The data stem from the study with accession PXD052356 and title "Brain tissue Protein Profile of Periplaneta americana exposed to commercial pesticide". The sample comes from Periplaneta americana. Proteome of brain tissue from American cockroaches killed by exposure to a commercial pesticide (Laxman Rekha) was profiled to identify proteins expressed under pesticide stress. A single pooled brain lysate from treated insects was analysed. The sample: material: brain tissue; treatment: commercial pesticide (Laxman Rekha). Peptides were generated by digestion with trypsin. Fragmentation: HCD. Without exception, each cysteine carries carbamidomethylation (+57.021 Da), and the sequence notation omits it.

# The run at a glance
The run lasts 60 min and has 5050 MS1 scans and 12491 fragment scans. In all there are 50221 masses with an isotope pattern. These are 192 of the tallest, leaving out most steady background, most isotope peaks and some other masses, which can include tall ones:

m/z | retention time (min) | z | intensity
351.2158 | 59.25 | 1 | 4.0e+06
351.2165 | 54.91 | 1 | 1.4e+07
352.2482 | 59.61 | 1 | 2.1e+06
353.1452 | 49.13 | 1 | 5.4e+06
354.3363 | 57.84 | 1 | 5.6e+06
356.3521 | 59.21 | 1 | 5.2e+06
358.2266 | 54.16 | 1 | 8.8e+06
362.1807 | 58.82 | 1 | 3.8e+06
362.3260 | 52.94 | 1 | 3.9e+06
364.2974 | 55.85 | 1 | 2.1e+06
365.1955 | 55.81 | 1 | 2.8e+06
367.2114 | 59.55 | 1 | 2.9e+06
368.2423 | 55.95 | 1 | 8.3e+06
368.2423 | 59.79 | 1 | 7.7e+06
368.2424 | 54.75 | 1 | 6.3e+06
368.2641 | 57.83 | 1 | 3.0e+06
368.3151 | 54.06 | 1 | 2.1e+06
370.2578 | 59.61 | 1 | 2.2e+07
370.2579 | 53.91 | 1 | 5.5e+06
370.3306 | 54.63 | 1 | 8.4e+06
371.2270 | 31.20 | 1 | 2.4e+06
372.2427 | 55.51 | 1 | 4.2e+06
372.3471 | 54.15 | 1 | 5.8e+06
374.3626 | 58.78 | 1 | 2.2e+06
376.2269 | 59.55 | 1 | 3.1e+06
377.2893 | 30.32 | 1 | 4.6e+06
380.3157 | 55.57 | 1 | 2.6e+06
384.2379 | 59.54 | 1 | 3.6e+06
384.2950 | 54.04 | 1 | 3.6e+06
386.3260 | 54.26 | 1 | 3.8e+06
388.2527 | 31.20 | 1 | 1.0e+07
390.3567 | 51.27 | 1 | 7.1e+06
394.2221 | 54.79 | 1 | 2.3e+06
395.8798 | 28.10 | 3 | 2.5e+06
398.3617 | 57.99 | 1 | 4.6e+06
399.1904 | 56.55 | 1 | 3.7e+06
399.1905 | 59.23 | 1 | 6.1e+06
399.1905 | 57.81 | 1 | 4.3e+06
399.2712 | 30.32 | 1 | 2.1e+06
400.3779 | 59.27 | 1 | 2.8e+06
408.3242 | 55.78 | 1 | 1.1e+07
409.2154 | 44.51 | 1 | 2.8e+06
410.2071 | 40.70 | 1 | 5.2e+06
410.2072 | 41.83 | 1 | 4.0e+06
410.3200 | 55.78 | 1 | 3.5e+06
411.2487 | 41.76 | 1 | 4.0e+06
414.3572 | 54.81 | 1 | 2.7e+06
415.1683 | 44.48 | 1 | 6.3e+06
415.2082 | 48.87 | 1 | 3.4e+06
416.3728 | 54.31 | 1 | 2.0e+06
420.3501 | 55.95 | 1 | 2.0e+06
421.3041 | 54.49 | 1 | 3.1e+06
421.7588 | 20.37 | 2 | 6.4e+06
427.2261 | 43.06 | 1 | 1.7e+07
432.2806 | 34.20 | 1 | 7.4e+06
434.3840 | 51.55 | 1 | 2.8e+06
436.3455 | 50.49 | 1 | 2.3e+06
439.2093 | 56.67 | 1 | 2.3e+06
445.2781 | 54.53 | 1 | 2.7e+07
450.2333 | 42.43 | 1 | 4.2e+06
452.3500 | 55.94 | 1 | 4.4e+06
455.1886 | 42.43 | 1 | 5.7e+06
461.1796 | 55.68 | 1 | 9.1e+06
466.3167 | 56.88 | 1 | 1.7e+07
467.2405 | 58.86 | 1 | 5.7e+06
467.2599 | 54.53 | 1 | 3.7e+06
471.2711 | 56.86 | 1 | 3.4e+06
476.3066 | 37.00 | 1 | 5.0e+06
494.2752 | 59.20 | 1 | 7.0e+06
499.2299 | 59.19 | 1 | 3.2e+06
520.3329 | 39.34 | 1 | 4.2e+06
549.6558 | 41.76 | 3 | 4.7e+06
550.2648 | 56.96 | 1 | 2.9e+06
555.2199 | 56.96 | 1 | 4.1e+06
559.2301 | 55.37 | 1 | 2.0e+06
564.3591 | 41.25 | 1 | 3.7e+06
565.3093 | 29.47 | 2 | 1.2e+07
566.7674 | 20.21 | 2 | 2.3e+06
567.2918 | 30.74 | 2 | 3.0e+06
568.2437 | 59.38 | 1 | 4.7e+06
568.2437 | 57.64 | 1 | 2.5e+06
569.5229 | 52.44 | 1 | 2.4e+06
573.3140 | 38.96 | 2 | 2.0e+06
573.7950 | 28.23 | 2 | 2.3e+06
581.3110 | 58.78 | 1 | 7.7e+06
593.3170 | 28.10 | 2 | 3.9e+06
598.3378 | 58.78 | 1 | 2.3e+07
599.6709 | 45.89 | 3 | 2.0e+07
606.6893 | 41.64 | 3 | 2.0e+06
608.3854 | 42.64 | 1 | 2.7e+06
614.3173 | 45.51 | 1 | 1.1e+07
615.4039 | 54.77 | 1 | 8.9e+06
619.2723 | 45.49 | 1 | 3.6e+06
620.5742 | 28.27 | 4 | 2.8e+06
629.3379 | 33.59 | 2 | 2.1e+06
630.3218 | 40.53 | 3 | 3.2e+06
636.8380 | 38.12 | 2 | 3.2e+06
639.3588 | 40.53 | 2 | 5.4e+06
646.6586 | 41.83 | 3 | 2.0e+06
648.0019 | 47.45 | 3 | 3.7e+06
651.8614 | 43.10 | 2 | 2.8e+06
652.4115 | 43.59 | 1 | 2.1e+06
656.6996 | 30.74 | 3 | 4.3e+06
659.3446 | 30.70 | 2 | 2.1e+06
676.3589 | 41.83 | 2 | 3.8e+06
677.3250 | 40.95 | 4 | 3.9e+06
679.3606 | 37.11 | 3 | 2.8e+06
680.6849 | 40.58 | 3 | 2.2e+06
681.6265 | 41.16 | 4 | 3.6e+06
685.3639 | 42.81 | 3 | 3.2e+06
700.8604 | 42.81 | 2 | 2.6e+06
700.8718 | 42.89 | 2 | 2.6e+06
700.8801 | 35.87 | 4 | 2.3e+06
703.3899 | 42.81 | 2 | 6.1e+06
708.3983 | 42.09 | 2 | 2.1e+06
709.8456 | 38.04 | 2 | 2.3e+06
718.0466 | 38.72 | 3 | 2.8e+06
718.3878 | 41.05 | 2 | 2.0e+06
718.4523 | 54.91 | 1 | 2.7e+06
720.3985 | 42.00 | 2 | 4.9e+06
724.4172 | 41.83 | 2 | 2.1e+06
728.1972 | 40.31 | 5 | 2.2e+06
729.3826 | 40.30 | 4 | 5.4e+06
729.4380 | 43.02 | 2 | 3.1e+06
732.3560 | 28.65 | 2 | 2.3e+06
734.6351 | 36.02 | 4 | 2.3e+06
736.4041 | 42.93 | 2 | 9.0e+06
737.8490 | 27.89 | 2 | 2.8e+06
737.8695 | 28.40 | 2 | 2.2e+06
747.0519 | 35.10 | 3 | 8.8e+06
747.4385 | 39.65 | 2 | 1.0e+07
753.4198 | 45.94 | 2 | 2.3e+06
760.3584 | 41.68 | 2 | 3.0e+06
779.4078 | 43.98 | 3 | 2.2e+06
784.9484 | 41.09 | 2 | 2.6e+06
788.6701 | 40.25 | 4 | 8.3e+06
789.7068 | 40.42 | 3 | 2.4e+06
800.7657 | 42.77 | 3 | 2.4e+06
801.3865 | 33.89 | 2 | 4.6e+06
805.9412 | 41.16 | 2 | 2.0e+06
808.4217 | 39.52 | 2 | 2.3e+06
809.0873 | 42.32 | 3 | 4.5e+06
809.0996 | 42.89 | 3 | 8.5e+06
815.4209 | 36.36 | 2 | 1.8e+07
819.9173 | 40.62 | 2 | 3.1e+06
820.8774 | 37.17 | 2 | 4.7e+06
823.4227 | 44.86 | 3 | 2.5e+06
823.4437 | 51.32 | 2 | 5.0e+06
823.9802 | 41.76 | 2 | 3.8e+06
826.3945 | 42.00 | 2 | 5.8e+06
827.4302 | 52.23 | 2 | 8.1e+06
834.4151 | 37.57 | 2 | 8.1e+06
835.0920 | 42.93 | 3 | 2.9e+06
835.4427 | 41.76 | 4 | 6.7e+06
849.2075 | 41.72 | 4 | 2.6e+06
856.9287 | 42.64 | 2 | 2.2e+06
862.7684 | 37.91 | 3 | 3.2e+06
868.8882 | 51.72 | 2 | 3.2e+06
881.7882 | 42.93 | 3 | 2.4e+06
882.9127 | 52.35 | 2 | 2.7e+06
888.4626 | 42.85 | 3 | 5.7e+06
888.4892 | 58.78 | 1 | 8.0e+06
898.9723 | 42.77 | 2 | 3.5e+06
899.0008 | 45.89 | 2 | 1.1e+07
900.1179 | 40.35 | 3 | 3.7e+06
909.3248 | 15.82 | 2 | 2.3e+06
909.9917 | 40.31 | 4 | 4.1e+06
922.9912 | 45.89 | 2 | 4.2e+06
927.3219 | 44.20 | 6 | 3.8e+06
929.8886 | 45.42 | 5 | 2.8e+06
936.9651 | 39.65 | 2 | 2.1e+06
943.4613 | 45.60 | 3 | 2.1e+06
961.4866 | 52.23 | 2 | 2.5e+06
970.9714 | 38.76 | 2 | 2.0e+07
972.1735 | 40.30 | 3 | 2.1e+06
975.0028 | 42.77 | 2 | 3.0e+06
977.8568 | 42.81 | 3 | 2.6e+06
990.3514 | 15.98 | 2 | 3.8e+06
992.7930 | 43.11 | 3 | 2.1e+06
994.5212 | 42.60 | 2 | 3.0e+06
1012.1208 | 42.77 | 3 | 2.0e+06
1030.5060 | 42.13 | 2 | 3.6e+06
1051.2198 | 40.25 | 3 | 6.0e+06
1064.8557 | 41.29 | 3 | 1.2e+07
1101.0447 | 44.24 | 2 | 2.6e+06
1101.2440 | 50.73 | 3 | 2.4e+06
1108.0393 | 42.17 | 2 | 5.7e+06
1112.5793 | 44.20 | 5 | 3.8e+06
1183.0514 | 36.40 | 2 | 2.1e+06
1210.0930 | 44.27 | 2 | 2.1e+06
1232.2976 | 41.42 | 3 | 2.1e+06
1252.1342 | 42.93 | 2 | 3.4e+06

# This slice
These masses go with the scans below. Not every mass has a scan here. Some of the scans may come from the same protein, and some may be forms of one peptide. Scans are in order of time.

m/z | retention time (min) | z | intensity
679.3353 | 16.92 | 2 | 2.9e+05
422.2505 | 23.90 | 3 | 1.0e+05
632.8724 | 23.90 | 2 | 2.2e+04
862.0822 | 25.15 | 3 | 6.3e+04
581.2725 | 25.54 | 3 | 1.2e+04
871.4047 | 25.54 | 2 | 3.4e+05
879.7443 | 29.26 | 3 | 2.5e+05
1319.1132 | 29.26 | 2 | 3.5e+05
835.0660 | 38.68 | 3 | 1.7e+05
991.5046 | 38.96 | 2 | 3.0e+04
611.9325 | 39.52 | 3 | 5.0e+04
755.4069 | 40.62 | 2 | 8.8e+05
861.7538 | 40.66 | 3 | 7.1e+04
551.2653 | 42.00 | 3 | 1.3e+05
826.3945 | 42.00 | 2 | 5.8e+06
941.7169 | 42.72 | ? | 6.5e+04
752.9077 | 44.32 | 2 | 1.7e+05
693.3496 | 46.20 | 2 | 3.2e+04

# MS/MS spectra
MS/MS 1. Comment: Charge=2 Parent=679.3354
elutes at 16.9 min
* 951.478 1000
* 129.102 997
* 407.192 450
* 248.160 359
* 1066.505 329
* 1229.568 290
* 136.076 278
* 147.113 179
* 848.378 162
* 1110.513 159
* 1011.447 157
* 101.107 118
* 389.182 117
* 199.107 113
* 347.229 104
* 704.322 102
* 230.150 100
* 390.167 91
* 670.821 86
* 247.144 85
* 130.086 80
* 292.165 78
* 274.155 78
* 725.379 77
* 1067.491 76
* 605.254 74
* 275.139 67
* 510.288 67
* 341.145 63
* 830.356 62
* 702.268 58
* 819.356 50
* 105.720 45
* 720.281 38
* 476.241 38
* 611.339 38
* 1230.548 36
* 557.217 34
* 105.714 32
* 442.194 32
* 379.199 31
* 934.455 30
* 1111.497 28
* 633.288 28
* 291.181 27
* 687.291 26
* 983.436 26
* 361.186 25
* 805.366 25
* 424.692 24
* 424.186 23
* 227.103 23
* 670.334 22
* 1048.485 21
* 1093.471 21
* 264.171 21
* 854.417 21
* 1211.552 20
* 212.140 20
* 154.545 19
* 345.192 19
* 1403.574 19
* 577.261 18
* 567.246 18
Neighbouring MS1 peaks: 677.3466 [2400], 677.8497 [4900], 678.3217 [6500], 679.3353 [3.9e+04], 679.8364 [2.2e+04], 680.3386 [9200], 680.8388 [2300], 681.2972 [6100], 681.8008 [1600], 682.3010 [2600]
Peak annotations: y1 147.11, y2 248.16, y3 347.23, y4 510.29, y5 611.34, y6 725.38, y7 854.42, y8 951.48, y8++ 476.24, y9 1066.51, y10 1229.57, b2 292.17, b3 407.19, b5 633.29, b7 848.38, b7++ 424.69, b8 1011.45, b9 1110.51, b10 1211.55, y1-H2O 129.10, y1-NH3 130.09, y2-H2O 230.15, y8-NH3 934.46, y9-H2O 1048.49, b2-H2O 274.16, b2-NH3 275.14, b3-H2O 389.18, b3-NH3 390.17, b9-NH3 1093.47, a1 101.11, a2 264.17, a3 379.20, prec-H2O++ 670.33, prec-NH3++ 670.82, internal PE-CO 199.11, internal PE 227.10, internal PEN 341.15, internal PENT 442.19, internal PENTY 605.25, internal PENTYV 704.32, Y immonium 136.08
What it could be:
1. KYDPENTYVTK: almost certain
From: p10 (O17447)

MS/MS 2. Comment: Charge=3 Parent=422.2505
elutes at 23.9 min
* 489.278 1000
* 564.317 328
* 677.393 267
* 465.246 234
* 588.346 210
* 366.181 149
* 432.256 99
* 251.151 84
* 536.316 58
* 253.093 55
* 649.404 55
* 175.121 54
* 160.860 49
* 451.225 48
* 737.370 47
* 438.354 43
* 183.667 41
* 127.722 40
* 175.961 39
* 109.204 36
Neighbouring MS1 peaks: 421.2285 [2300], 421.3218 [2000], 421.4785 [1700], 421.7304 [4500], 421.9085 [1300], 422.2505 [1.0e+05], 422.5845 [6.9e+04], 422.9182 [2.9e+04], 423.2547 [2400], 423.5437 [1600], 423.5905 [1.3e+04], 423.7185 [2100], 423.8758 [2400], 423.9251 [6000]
Peak annotations: y1 175.12, y4 432.26, y5 489.28, y6 588.35, b2 251.15, b3 366.18, b4 465.25, b5 564.32, b6 677.39, a5 536.32, a6 649.40, internal HD 253.09
What it could be:
1. IHDVVLVGGSIR: almost certain
From: a variant or close relative of Heat shock 70 kDa protein cognate 4 (A0A2P0XIF9)

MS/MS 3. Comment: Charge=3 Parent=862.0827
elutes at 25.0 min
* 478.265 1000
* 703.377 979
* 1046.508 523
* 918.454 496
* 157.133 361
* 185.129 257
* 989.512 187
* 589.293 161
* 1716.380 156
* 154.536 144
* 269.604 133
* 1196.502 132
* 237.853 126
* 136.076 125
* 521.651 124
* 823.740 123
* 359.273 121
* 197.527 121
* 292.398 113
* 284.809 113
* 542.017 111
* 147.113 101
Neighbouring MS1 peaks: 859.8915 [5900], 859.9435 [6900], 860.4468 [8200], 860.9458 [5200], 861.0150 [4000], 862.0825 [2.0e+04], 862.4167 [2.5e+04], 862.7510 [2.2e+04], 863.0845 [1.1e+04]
Peak annotations: y1 147.11, y4 478.27, y6 703.38, y9 918.45, y10 989.51, y11 1046.51, b2 185.13, y5-NH3 589.29, a2 157.13, Y immonium 136.08
What it could be:
1. ALEYIAAHPEENEAGAGSAPQPAYK: highly likely
From: Uncharacterized protein (ANN_00957, A0ABQ8TV89)

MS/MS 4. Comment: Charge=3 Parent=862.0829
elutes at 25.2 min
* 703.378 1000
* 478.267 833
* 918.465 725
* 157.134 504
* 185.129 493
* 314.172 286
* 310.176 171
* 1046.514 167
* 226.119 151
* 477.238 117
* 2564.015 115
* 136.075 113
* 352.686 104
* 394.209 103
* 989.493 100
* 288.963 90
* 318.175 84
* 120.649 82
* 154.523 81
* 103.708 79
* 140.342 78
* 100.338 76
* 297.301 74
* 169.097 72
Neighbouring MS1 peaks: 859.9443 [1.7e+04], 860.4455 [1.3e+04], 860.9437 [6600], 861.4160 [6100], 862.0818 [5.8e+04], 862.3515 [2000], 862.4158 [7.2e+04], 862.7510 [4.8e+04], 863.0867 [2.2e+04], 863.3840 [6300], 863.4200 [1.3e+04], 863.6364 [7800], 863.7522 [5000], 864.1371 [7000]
The same precursor as scan 3 and at about the same time. The peaks in common include that scan's b2, y4, y6, y9, y10 and y11.
Peak annotations: y2 310.18, y4 478.27, y6 703.38, y9 918.47, y10 989.49, y11 1046.51, b2 185.13, b3 314.17, b4 477.24, a2 157.13, internal AP 169.10, internal PQ 226.12, internal APQP 394.21, Y immonium 136.08
What it could be:
1. ALEYIAAHPEENEAGAGSAPQPAYK: highly likely
From: Uncharacterized protein (ANN_00957, A0ABQ8TV89)

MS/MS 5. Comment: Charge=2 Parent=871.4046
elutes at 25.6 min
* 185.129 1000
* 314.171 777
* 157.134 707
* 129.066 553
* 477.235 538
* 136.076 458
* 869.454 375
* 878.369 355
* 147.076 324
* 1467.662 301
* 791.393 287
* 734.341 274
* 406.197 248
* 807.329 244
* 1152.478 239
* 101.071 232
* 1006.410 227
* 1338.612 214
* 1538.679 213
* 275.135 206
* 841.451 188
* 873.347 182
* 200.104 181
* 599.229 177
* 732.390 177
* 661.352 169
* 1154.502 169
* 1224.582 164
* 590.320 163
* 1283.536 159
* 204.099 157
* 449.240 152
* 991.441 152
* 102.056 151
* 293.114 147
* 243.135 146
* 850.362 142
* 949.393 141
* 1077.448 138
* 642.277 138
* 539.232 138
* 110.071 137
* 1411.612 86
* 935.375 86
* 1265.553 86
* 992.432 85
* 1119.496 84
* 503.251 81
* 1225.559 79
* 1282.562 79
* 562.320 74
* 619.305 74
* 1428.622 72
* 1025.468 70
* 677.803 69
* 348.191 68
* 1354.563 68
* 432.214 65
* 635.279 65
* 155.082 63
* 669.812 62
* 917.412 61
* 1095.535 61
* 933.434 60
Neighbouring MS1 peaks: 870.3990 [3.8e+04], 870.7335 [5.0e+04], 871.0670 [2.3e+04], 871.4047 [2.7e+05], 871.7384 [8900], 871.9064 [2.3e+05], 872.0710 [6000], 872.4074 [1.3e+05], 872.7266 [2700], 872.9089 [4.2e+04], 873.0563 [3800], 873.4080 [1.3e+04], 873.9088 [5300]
Against scan 4, this peptide measures about 842.43 Da lighter. Recurring here: scan 4's b2, b3 and b4.
Peak annotations: y2 147.08, y3 204.10, y4 275.14, y9 873.35, y12 1152.48, y13 1265.55, y14 1428.62, b2 185.13, b3 314.17, b4 477.24, b5 590.32, b6 661.35, b7 732.39, b8 869.45, b10 1095.54, b11 1224.58, b12 1338.61, b12++ 669.81, b13 1467.66, b13++ 734.34, y2-H2O 129.07, y14-NH3 1411.61, a2 157.13, a4 449.24, a5 562.32, a8 841.45, internal AGA 200.10, internal LE 243.14, internal EY 293.11, internal YIA 348.19, internal LEY 406.20, internal PEENE 599.23, E immonium 102.06, H immonium 110.07, Y immonium 136.08
What it could be:
1. ALEYIAAHPEENEAGAG: almost certain
From: Uncharacterized protein (ANN_00957, A0ABQ8TV89)

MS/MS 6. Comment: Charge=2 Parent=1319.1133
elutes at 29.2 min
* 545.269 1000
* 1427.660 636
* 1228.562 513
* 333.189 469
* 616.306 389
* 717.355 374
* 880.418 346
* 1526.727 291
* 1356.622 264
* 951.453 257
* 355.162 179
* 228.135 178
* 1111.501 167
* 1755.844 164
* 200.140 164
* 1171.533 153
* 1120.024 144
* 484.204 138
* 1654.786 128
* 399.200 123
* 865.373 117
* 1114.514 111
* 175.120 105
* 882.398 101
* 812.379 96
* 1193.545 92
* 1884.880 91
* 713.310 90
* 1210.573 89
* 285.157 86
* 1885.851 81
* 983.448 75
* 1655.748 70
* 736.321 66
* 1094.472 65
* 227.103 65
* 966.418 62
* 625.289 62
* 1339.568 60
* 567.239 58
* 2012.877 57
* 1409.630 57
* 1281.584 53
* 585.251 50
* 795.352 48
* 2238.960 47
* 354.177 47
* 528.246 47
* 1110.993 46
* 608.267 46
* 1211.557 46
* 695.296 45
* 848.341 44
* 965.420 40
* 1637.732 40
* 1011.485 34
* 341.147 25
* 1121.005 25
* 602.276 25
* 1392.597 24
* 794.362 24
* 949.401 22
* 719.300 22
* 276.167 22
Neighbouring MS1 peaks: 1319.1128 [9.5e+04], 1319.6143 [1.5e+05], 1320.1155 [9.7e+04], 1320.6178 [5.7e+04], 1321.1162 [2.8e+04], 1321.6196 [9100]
Peak annotations: y1 175.12, y2 276.17, y3 333.19, y5 545.27, y6 616.31, y7 717.36, y8 880.42, y9 951.45, y10 1114.51, y11 1171.53, y12 1228.56, y13 1356.62, y14 1427.66, y15 1526.73, y16 1654.79, y17 1755.84, y18 1884.88, y21++ 1120.02, b2 228.14, b3 285.16, b4 399.20, b8 882.40, b9 983.45, b10 1111.50, b11 1210.57, y5-NH3 528.25, b6-NH3 608.27, b7-NH3 736.32, b8-NH3 865.37, b9-NH3 966.42, b10-NH3 1094.47, b11-NH3 1193.55, a2 200.14, internal PE 227.10, internal NPE 341.15, internal PEQ 355.16, internal PEQE 484.20, internal PEQET 585.25, internal PEQETQ 713.31
What it could be:
1. NLGNPEQETQVAQGGYAYTAPDGTR: almost certain
From: Uncharacterized protein (ANN_00957, A0ABQ8TV89)

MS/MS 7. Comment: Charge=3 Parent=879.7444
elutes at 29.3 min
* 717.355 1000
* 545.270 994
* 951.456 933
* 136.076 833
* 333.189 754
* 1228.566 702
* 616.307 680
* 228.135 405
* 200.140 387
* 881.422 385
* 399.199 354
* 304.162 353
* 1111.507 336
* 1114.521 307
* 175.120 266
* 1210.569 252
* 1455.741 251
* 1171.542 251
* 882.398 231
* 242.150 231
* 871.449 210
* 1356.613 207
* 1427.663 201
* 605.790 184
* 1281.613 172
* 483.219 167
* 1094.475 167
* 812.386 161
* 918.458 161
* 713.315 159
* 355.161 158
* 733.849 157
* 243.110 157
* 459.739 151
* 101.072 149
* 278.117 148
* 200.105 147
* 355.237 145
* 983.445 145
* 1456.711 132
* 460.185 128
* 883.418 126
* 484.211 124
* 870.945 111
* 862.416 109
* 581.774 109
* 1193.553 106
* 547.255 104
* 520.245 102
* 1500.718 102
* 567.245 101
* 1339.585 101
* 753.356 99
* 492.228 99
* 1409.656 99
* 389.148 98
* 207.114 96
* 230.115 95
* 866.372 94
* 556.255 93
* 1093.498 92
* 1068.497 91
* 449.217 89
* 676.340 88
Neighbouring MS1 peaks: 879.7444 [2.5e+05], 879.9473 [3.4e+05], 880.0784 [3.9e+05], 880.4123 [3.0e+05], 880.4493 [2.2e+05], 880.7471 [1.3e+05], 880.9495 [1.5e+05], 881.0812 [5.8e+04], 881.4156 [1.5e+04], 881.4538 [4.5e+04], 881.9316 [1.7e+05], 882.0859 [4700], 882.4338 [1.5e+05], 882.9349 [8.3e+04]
The same neutral mass as scan 6, in a different charge state and at about the same time. Recurring here: that scan's y6, y7, y9, y10, y11, y12, y13 and y14.
Peak annotations: y1 175.12, y3 333.19, y5 545.27, y6 616.31, y7 717.36, y9 951.46, y10 1114.52, y11 1171.54, y12 1228.57, y13 1356.61, y14 1427.66, b2 228.14, b4 399.20, b7 753.36, b8 882.40, b9 983.45, b10 1111.51, b11 1210.57, b12 1281.61, y8-H2O 862.42, y13-NH3 1339.59, b10-H2O 1093.50, b10-NH3 1094.48, b11-NH3 1193.55, a2 200.14, internal AQ 200.11, internal TQ 230.12, internal QGG 243.11, internal GGY 278.12, internal PEQ 355.16, internal PEQETQ 713.32, Q immonium 101.07, Y immonium 136.08
What it could be:
1. NLGNPEQETQVAQGGYAYTAPDGTR: almost certain
From: Uncharacterized protein (ANN_00957, A0ABQ8TV89)

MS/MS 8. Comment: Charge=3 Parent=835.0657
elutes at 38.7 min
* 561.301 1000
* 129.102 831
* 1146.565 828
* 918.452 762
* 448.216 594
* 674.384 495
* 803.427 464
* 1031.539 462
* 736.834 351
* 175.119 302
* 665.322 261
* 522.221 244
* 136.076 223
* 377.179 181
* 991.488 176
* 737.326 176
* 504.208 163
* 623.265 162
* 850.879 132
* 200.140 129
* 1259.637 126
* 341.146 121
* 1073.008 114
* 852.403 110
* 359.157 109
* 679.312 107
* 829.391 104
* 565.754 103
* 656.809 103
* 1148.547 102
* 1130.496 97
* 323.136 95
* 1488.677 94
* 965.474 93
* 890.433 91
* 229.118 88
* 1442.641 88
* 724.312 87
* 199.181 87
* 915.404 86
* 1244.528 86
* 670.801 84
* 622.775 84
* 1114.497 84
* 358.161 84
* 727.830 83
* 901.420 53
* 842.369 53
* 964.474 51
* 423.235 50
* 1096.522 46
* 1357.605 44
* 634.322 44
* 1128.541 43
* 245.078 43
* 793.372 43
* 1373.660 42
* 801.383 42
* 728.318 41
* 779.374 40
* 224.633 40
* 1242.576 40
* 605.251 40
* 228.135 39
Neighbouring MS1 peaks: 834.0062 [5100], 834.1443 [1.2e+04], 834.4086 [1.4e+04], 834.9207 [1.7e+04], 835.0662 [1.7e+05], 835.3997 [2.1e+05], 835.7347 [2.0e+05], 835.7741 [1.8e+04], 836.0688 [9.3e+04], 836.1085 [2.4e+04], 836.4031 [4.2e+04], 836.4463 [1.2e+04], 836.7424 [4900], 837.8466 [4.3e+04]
Peak annotations: y1 175.12, y3 377.18, y4 448.22, y5 561.30, y6 674.38, y7 803.43, y8 918.45, y9 1031.54, y10 1146.57, y11 1259.64, y15++ 890.43, y17++ 991.49, y18++ 1073.01, b3 359.16, b4 522.22, b5 623.27, b6 724.31, b7 852.40, b9 1130.50, b9++ 565.75, b10 1244.53, b10++ 622.78, b11 1357.61, b11++ 679.31, b12++ 736.83, b13++ 793.37, b14++ 850.88, b15++ 915.40, y8-NH3 901.42, y10-H2O 1128.54, b3-H2O 341.15, b4-H2O 504.21, b5-H2O 605.25, b11-NH3++ 670.80, b12-H2O++ 727.83, b12-NH3++ 728.32, b14-NH3++ 842.37, prec-NH3+++ 829.39, internal NI-CO 200.14, internal NI 228.14, internal ID 229.12, internal DE 245.08, internal LDE 358.16, Y immonium 136.08
What it could be:
1. DDKYTTKYDNIDLDEILASDR: almost certain
From: p10 (O17447)

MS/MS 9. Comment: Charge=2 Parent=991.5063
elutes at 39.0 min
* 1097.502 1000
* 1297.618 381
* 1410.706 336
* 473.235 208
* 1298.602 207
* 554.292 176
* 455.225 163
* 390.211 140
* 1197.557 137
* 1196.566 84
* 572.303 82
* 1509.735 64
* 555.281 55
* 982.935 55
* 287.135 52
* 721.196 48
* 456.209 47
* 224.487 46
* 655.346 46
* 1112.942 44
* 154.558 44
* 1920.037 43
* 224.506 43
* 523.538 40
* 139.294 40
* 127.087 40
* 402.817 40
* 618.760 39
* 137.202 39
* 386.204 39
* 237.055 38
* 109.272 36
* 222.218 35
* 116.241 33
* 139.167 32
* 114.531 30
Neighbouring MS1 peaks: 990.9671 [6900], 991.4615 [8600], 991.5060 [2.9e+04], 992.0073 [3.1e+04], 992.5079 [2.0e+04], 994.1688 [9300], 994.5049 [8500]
Peak annotations: y3 390.21, y9 1097.50, y10 1196.57, y11 1297.62, y12 1410.71, b5 473.24, b6 572.30, b5-H2O 455.23, b5-NH3 456.21, b6-H2O 554.29, b6-NH3 555.28, internal TNA 287.14, internal VTNA 386.20
What it could be:
1. SVTNAVITVPAYFNDSQR: highly likely
From: Heat shock 70 kDa protein cognate 4 (A0A2P0XIF9)

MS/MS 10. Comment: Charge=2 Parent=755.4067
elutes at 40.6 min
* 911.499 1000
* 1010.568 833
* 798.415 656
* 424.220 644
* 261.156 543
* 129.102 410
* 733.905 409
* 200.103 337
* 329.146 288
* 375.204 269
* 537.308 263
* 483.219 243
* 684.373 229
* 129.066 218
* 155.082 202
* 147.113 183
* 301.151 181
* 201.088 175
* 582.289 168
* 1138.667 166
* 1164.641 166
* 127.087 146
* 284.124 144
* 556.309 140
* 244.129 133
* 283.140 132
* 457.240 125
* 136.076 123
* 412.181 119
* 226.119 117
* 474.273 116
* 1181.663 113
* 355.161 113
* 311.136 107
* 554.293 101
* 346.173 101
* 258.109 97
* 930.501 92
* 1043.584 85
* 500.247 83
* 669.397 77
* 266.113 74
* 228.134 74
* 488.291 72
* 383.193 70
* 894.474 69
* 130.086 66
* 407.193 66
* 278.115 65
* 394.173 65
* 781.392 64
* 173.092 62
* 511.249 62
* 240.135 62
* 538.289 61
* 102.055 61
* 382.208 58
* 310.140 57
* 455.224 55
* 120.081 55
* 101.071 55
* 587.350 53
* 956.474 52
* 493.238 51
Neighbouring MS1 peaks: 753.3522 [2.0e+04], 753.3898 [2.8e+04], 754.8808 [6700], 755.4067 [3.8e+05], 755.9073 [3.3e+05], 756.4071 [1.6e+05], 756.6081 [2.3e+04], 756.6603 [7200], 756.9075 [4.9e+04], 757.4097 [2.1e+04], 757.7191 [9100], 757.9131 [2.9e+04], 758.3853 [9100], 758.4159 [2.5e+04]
Peak annotations: y1 147.11, y2 261.16, y3 424.22, y4 537.31, y5 684.37, y6 798.42, y7 911.50, y8 1010.57, y9 1181.66, b2 129.07, b3 200.10, b4 329.15, b5 500.25, y1-H2O 129.10, y1-NH3 130.09, y2-NH3 244.13, y3-NH3 407.19, y6-NH3 781.39, y7-NH3 894.47, y9-NH3 1164.64, b4-H2O 311.14, b5-NH3 483.22, b6-NH3 582.29, a2 101.07, a4 301.15, internal AE-CO 173.09, internal AE 201.09, internal IN 228.13, internal GAE 258.11, internal YN 278.12, internal INF 375.20, internal VINF 474.27, internal INFL 488.29, E immonium 102.06, F immonium 120.08, Y immonium 136.08
What it could be:
1. AGAEK[+43.0058]VINFLYNK: highly likely
From: p10 (O17447)

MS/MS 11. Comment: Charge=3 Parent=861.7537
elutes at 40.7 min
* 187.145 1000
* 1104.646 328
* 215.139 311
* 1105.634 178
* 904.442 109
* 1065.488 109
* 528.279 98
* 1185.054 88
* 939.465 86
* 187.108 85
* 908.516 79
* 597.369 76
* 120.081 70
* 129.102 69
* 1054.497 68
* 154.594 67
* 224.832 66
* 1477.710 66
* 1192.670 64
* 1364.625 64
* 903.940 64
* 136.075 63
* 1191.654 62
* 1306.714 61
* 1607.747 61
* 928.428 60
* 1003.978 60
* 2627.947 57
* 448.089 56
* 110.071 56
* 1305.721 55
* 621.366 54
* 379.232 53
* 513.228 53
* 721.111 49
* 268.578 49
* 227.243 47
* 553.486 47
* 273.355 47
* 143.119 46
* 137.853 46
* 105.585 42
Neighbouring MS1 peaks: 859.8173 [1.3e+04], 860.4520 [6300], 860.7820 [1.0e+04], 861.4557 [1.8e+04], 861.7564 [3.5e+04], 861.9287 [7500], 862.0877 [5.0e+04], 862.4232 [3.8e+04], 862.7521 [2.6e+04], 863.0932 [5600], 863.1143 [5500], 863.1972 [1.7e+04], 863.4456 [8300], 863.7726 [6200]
Peak annotations: y4 528.28, y8 928.43, y9 1065.49, y12 1364.63, y13 1477.71, y16++ 903.94, y17++ 939.47, y18++ 1003.98, y19++ 1054.50, y22++ 1185.05, b2 215.14, y1-H2O 129.10, a2 187.15, H immonium 110.07, F immonium 120.08, Y immonium 136.08, y16++ isotope 904.44
What it could be:
1. TLSSSTEASLEIDALHEGVDFYAK: highly likely
From: a variant or close relative of Heat shock 70 kDa protein cognate 4 (A0A2P0XIF9)

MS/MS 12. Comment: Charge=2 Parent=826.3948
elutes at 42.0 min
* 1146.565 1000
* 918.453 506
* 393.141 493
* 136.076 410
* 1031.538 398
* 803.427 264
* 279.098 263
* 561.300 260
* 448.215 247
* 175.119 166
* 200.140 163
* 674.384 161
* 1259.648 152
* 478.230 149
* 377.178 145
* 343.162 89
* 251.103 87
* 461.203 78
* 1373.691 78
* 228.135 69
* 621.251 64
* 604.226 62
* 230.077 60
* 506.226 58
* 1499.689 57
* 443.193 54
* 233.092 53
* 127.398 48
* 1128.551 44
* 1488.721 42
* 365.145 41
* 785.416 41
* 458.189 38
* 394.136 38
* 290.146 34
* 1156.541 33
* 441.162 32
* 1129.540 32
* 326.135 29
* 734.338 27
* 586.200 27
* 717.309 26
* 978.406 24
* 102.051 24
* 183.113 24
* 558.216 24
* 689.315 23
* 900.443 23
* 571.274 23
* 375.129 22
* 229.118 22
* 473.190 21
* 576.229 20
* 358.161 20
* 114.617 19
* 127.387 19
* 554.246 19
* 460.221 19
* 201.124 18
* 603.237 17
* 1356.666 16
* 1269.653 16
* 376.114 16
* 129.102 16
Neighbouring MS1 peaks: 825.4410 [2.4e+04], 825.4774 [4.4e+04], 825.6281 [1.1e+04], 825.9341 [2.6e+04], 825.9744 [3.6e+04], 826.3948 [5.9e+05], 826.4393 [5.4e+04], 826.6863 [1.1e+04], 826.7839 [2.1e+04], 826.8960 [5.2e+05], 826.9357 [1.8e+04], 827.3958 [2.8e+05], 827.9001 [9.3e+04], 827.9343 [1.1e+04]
Against scan 8, this peptide measures about 851.40 Da lighter. Shared peaks include scan 8's y4, y5, y6, y7, y8, y9, y10 and y11. Shifted by that mass: that scan's b9 to 279.10 (b2 here).
Peak annotations: y1 175.12, y2 290.15, y3 377.18, y4 448.22, y5 561.30, y6 674.38, y7 803.43, y8 918.45, y9 1031.54, y10 1146.57, y11 1259.65, y12 1373.69, y13 1488.72, b2 279.10, b3 393.14, b4 506.23, b5 621.25, b6 734.34, b8 978.41, y7-H2O 785.42, y8-H2O 900.44, y10-H2O 1128.55, y10-NH3 1129.54, y12-NH3 1356.67, b3-H2O 375.13, b3-NH3 376.11, b5-H2O 603.24, b5-NH3 604.23, b6-NH3 717.31, a2 251.10, a3 365.15, a4 478.23, internal NI-CO 200.14, internal ID-CO 201.12, internal NI 228.14, internal ID 229.12, internal DN 230.08, internal DNI 343.16, internal LDE 358.16, internal DNID 458.19, internal DLDE 473.19, Y immonium 136.08
What it could be:
1. YDNIDLDEILASDR: almost certain
From: p10 (O17447)

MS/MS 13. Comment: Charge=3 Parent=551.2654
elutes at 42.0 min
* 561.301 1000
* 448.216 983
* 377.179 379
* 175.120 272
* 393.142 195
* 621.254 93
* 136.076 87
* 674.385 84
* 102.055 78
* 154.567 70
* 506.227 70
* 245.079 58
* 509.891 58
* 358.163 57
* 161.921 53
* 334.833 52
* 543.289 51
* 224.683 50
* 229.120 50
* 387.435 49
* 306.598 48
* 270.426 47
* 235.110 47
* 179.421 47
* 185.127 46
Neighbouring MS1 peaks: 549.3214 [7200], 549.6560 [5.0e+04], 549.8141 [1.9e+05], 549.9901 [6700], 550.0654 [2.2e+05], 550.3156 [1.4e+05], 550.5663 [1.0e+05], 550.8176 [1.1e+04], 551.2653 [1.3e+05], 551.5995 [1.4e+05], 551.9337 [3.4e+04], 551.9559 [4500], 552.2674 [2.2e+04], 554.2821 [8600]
The same neutral mass as scan 12, in a different charge state and at about the same time. The peaks in common include scan 12's b3, b4, b5, y1, y3, y4, y5 and y6.
Peak annotations: y1 175.12, y3 377.18, y4 448.22, y5 561.30, y6 674.39, b3 393.14, b4 506.23, b5 621.25, y5-H2O 543.29, internal LA 185.13, internal ID 229.12, internal DE 245.08, internal LDE 358.16, E immonium 102.06, Y immonium 136.08
What it could be:
1. YDNIDLDEILASDR: almost certain
From: p10 (O17447)

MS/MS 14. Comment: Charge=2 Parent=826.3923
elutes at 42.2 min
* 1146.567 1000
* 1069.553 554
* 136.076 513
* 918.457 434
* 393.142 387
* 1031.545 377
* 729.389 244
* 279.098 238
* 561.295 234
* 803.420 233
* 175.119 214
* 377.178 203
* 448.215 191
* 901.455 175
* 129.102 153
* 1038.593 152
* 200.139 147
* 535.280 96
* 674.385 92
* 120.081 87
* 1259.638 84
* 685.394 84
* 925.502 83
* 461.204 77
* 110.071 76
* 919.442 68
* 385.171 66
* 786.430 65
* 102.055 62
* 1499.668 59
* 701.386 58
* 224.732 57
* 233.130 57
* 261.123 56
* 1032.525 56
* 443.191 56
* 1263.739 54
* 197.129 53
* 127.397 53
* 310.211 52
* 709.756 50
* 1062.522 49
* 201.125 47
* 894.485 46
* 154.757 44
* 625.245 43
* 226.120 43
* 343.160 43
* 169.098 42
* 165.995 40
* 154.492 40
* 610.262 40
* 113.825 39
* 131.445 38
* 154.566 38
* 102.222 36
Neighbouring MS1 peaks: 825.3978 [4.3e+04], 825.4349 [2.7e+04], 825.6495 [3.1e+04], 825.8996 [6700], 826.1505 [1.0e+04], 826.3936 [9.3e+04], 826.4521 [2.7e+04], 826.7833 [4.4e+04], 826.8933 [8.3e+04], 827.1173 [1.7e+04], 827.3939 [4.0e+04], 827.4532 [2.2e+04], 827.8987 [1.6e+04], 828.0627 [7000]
The same neutral mass as scan 13, at another charge and at about the same time. Recurring here: that scan's b3, y1, y3, y4, y5 and y6.
Peak annotations: y1 175.12, y3 377.18, y4 448.22, y5 561.30, y6 674.39, y7 803.42, y8 918.46, y9 1031.55, y10 1146.57, y11 1259.64, b2 279.10, b3 393.14, internal DNI 343.16, E immonium 102.06, Y immonium 136.08
What it could be:
1. YDNIDLDEILASDR: almost certain
From: p10 (O17447)

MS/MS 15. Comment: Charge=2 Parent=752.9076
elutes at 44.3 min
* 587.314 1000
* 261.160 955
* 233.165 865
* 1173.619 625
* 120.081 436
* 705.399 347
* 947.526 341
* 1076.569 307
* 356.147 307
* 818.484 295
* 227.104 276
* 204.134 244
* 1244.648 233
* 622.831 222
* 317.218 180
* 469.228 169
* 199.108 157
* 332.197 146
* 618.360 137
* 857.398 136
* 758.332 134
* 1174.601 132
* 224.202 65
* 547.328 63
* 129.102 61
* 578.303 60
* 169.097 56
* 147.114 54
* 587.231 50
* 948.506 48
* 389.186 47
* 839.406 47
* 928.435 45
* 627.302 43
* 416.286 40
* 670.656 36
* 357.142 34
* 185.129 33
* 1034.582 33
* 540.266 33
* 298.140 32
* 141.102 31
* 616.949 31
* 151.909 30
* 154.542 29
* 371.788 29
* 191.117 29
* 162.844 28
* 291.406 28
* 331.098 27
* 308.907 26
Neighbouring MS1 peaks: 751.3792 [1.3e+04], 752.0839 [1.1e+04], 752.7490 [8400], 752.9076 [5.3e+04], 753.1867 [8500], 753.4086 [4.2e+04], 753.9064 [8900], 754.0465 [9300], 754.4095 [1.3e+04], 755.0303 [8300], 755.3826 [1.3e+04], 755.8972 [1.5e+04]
Peak annotations: y1 147.11, y2 204.13, y3 317.22, y4 416.29, y5 547.33, y6 618.36, y7 705.40, y8 818.48, y9 947.53, y10 1076.57, y11 1173.62, y11++ 587.31, y12 1244.65, y12++ 622.83, b2 261.16, b3 332.20, y1-H2O 129.10, y11-H2O++ 578.30, a2 233.17, internal AP-CO 141.10, internal AP 169.10, internal PE-CO 199.11, internal PE 227.10, internal APE 298.14, internal PEE 356.15, internal SAMV 389.19, internal PEEI 469.23, internal PEEISA 627.30, F immonium 120.08
What it could be:
1. LFAPEEISAMVLGK: almost certain
From: a variant or close relative of Heat shock 70 kDa protein cognate 4 (A0A2P0XIF9)

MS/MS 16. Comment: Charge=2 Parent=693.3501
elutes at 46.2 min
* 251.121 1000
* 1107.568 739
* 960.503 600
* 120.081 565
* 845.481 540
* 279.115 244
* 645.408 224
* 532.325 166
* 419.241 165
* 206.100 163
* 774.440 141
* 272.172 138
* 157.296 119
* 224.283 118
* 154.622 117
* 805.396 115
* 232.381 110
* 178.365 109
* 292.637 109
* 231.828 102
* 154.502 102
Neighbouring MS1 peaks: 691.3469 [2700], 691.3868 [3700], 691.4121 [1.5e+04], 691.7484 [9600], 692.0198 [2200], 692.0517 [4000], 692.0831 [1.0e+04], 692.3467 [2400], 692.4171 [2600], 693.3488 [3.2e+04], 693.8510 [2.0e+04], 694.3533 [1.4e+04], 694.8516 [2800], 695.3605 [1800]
Peak annotations: y2 272.17, y3 419.24, y4 532.33, y5 645.41, y6 774.44, y7 845.48, y8 960.50, y9 1107.57, b2 279.12, a2 251.12, F immonium 120.08
What it could be:
1. MFFDAELLFPR: almost certain
From: Uncharacterized protein (ANN_15083, A0ABQ8SZI7)

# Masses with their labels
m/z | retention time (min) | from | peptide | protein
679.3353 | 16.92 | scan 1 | KYDPENTYVTK | p10 (O17447)
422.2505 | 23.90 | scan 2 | IHDVVLVGGSIR | a variant or close relative of Heat shock 70 kDa protein cognate 4 (A0A2P0XIF9)
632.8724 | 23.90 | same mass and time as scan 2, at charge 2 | IHDVVLVGGSIR | a variant or close relative of Heat shock 70 kDa protein cognate 4 (A0A2P0XIF9)
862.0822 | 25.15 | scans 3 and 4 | ALEYIAAHPEENEAGAGSAPQPAYK | Uncharacterized protein (A0ABQ8TV89)
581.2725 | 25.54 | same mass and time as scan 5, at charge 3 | ALEYIAAHPEENEAGAG | Uncharacterized protein (A0ABQ8TV89)
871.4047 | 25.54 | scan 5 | ALEYIAAHPEENEAGAG | Uncharacterized protein (A0ABQ8TV89)
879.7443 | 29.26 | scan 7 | NLGNPEQETQVAQGGYAYTAPDGTR | Uncharacterized protein (A0ABQ8TV89)
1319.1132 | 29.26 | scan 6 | NLGNPEQETQVAQGGYAYTAPDGTR | Uncharacterized protein (A0ABQ8TV89)
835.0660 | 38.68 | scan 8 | DDKYTTKYDNIDLDEILASDR | p10 (O17447)
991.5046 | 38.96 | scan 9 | SVTNAVITVPAYFNDSQR | Heat shock 70 kDa protein cognate 4 (A0A2P0XIF9)
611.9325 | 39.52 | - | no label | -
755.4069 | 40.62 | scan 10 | AGAEK[+43.0058]VINFLYNK | p10 (O17447)
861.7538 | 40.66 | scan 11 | TLSSSTEASLEIDALHEGVDFYAK | a variant or close relative of Heat shock 70 kDa protein cognate 4 (A0A2P0XIF9)
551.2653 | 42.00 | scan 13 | YDNIDLDEILASDR | p10 (O17447)
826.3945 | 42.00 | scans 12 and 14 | YDNIDLDEILASDR | p10 (O17447)
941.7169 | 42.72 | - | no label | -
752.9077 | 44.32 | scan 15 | LFAPEEISAMVLGK | a variant or close relative of Heat shock 70 kDa protein cognate 4 (A0A2P0XIF9)
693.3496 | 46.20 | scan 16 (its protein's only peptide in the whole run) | MFFDAELLFPR | Uncharacterized protein (A0ABQ8SZI7) (rests on one peptide)

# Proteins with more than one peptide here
- Scans 1, 8, 10, 12, 13 and 14: 4 peptides of p10 (O17447). These scans cover residues 24-44, 87-99 and 110-120 of its 130 residues.
- Scans 2, 9, 11 and 15: 4 peptides of Heat shock 70 kDa protein cognate 4 (A0A2P0XIF9) or of its close relatives.
- Scans 3, 4, 5, 6 and 7: 3 peptides of Uncharacterized protein (ANN_00957, A0ABQ8TV89). These scans cover residues 236-260 and 292-316 of its 322 residues.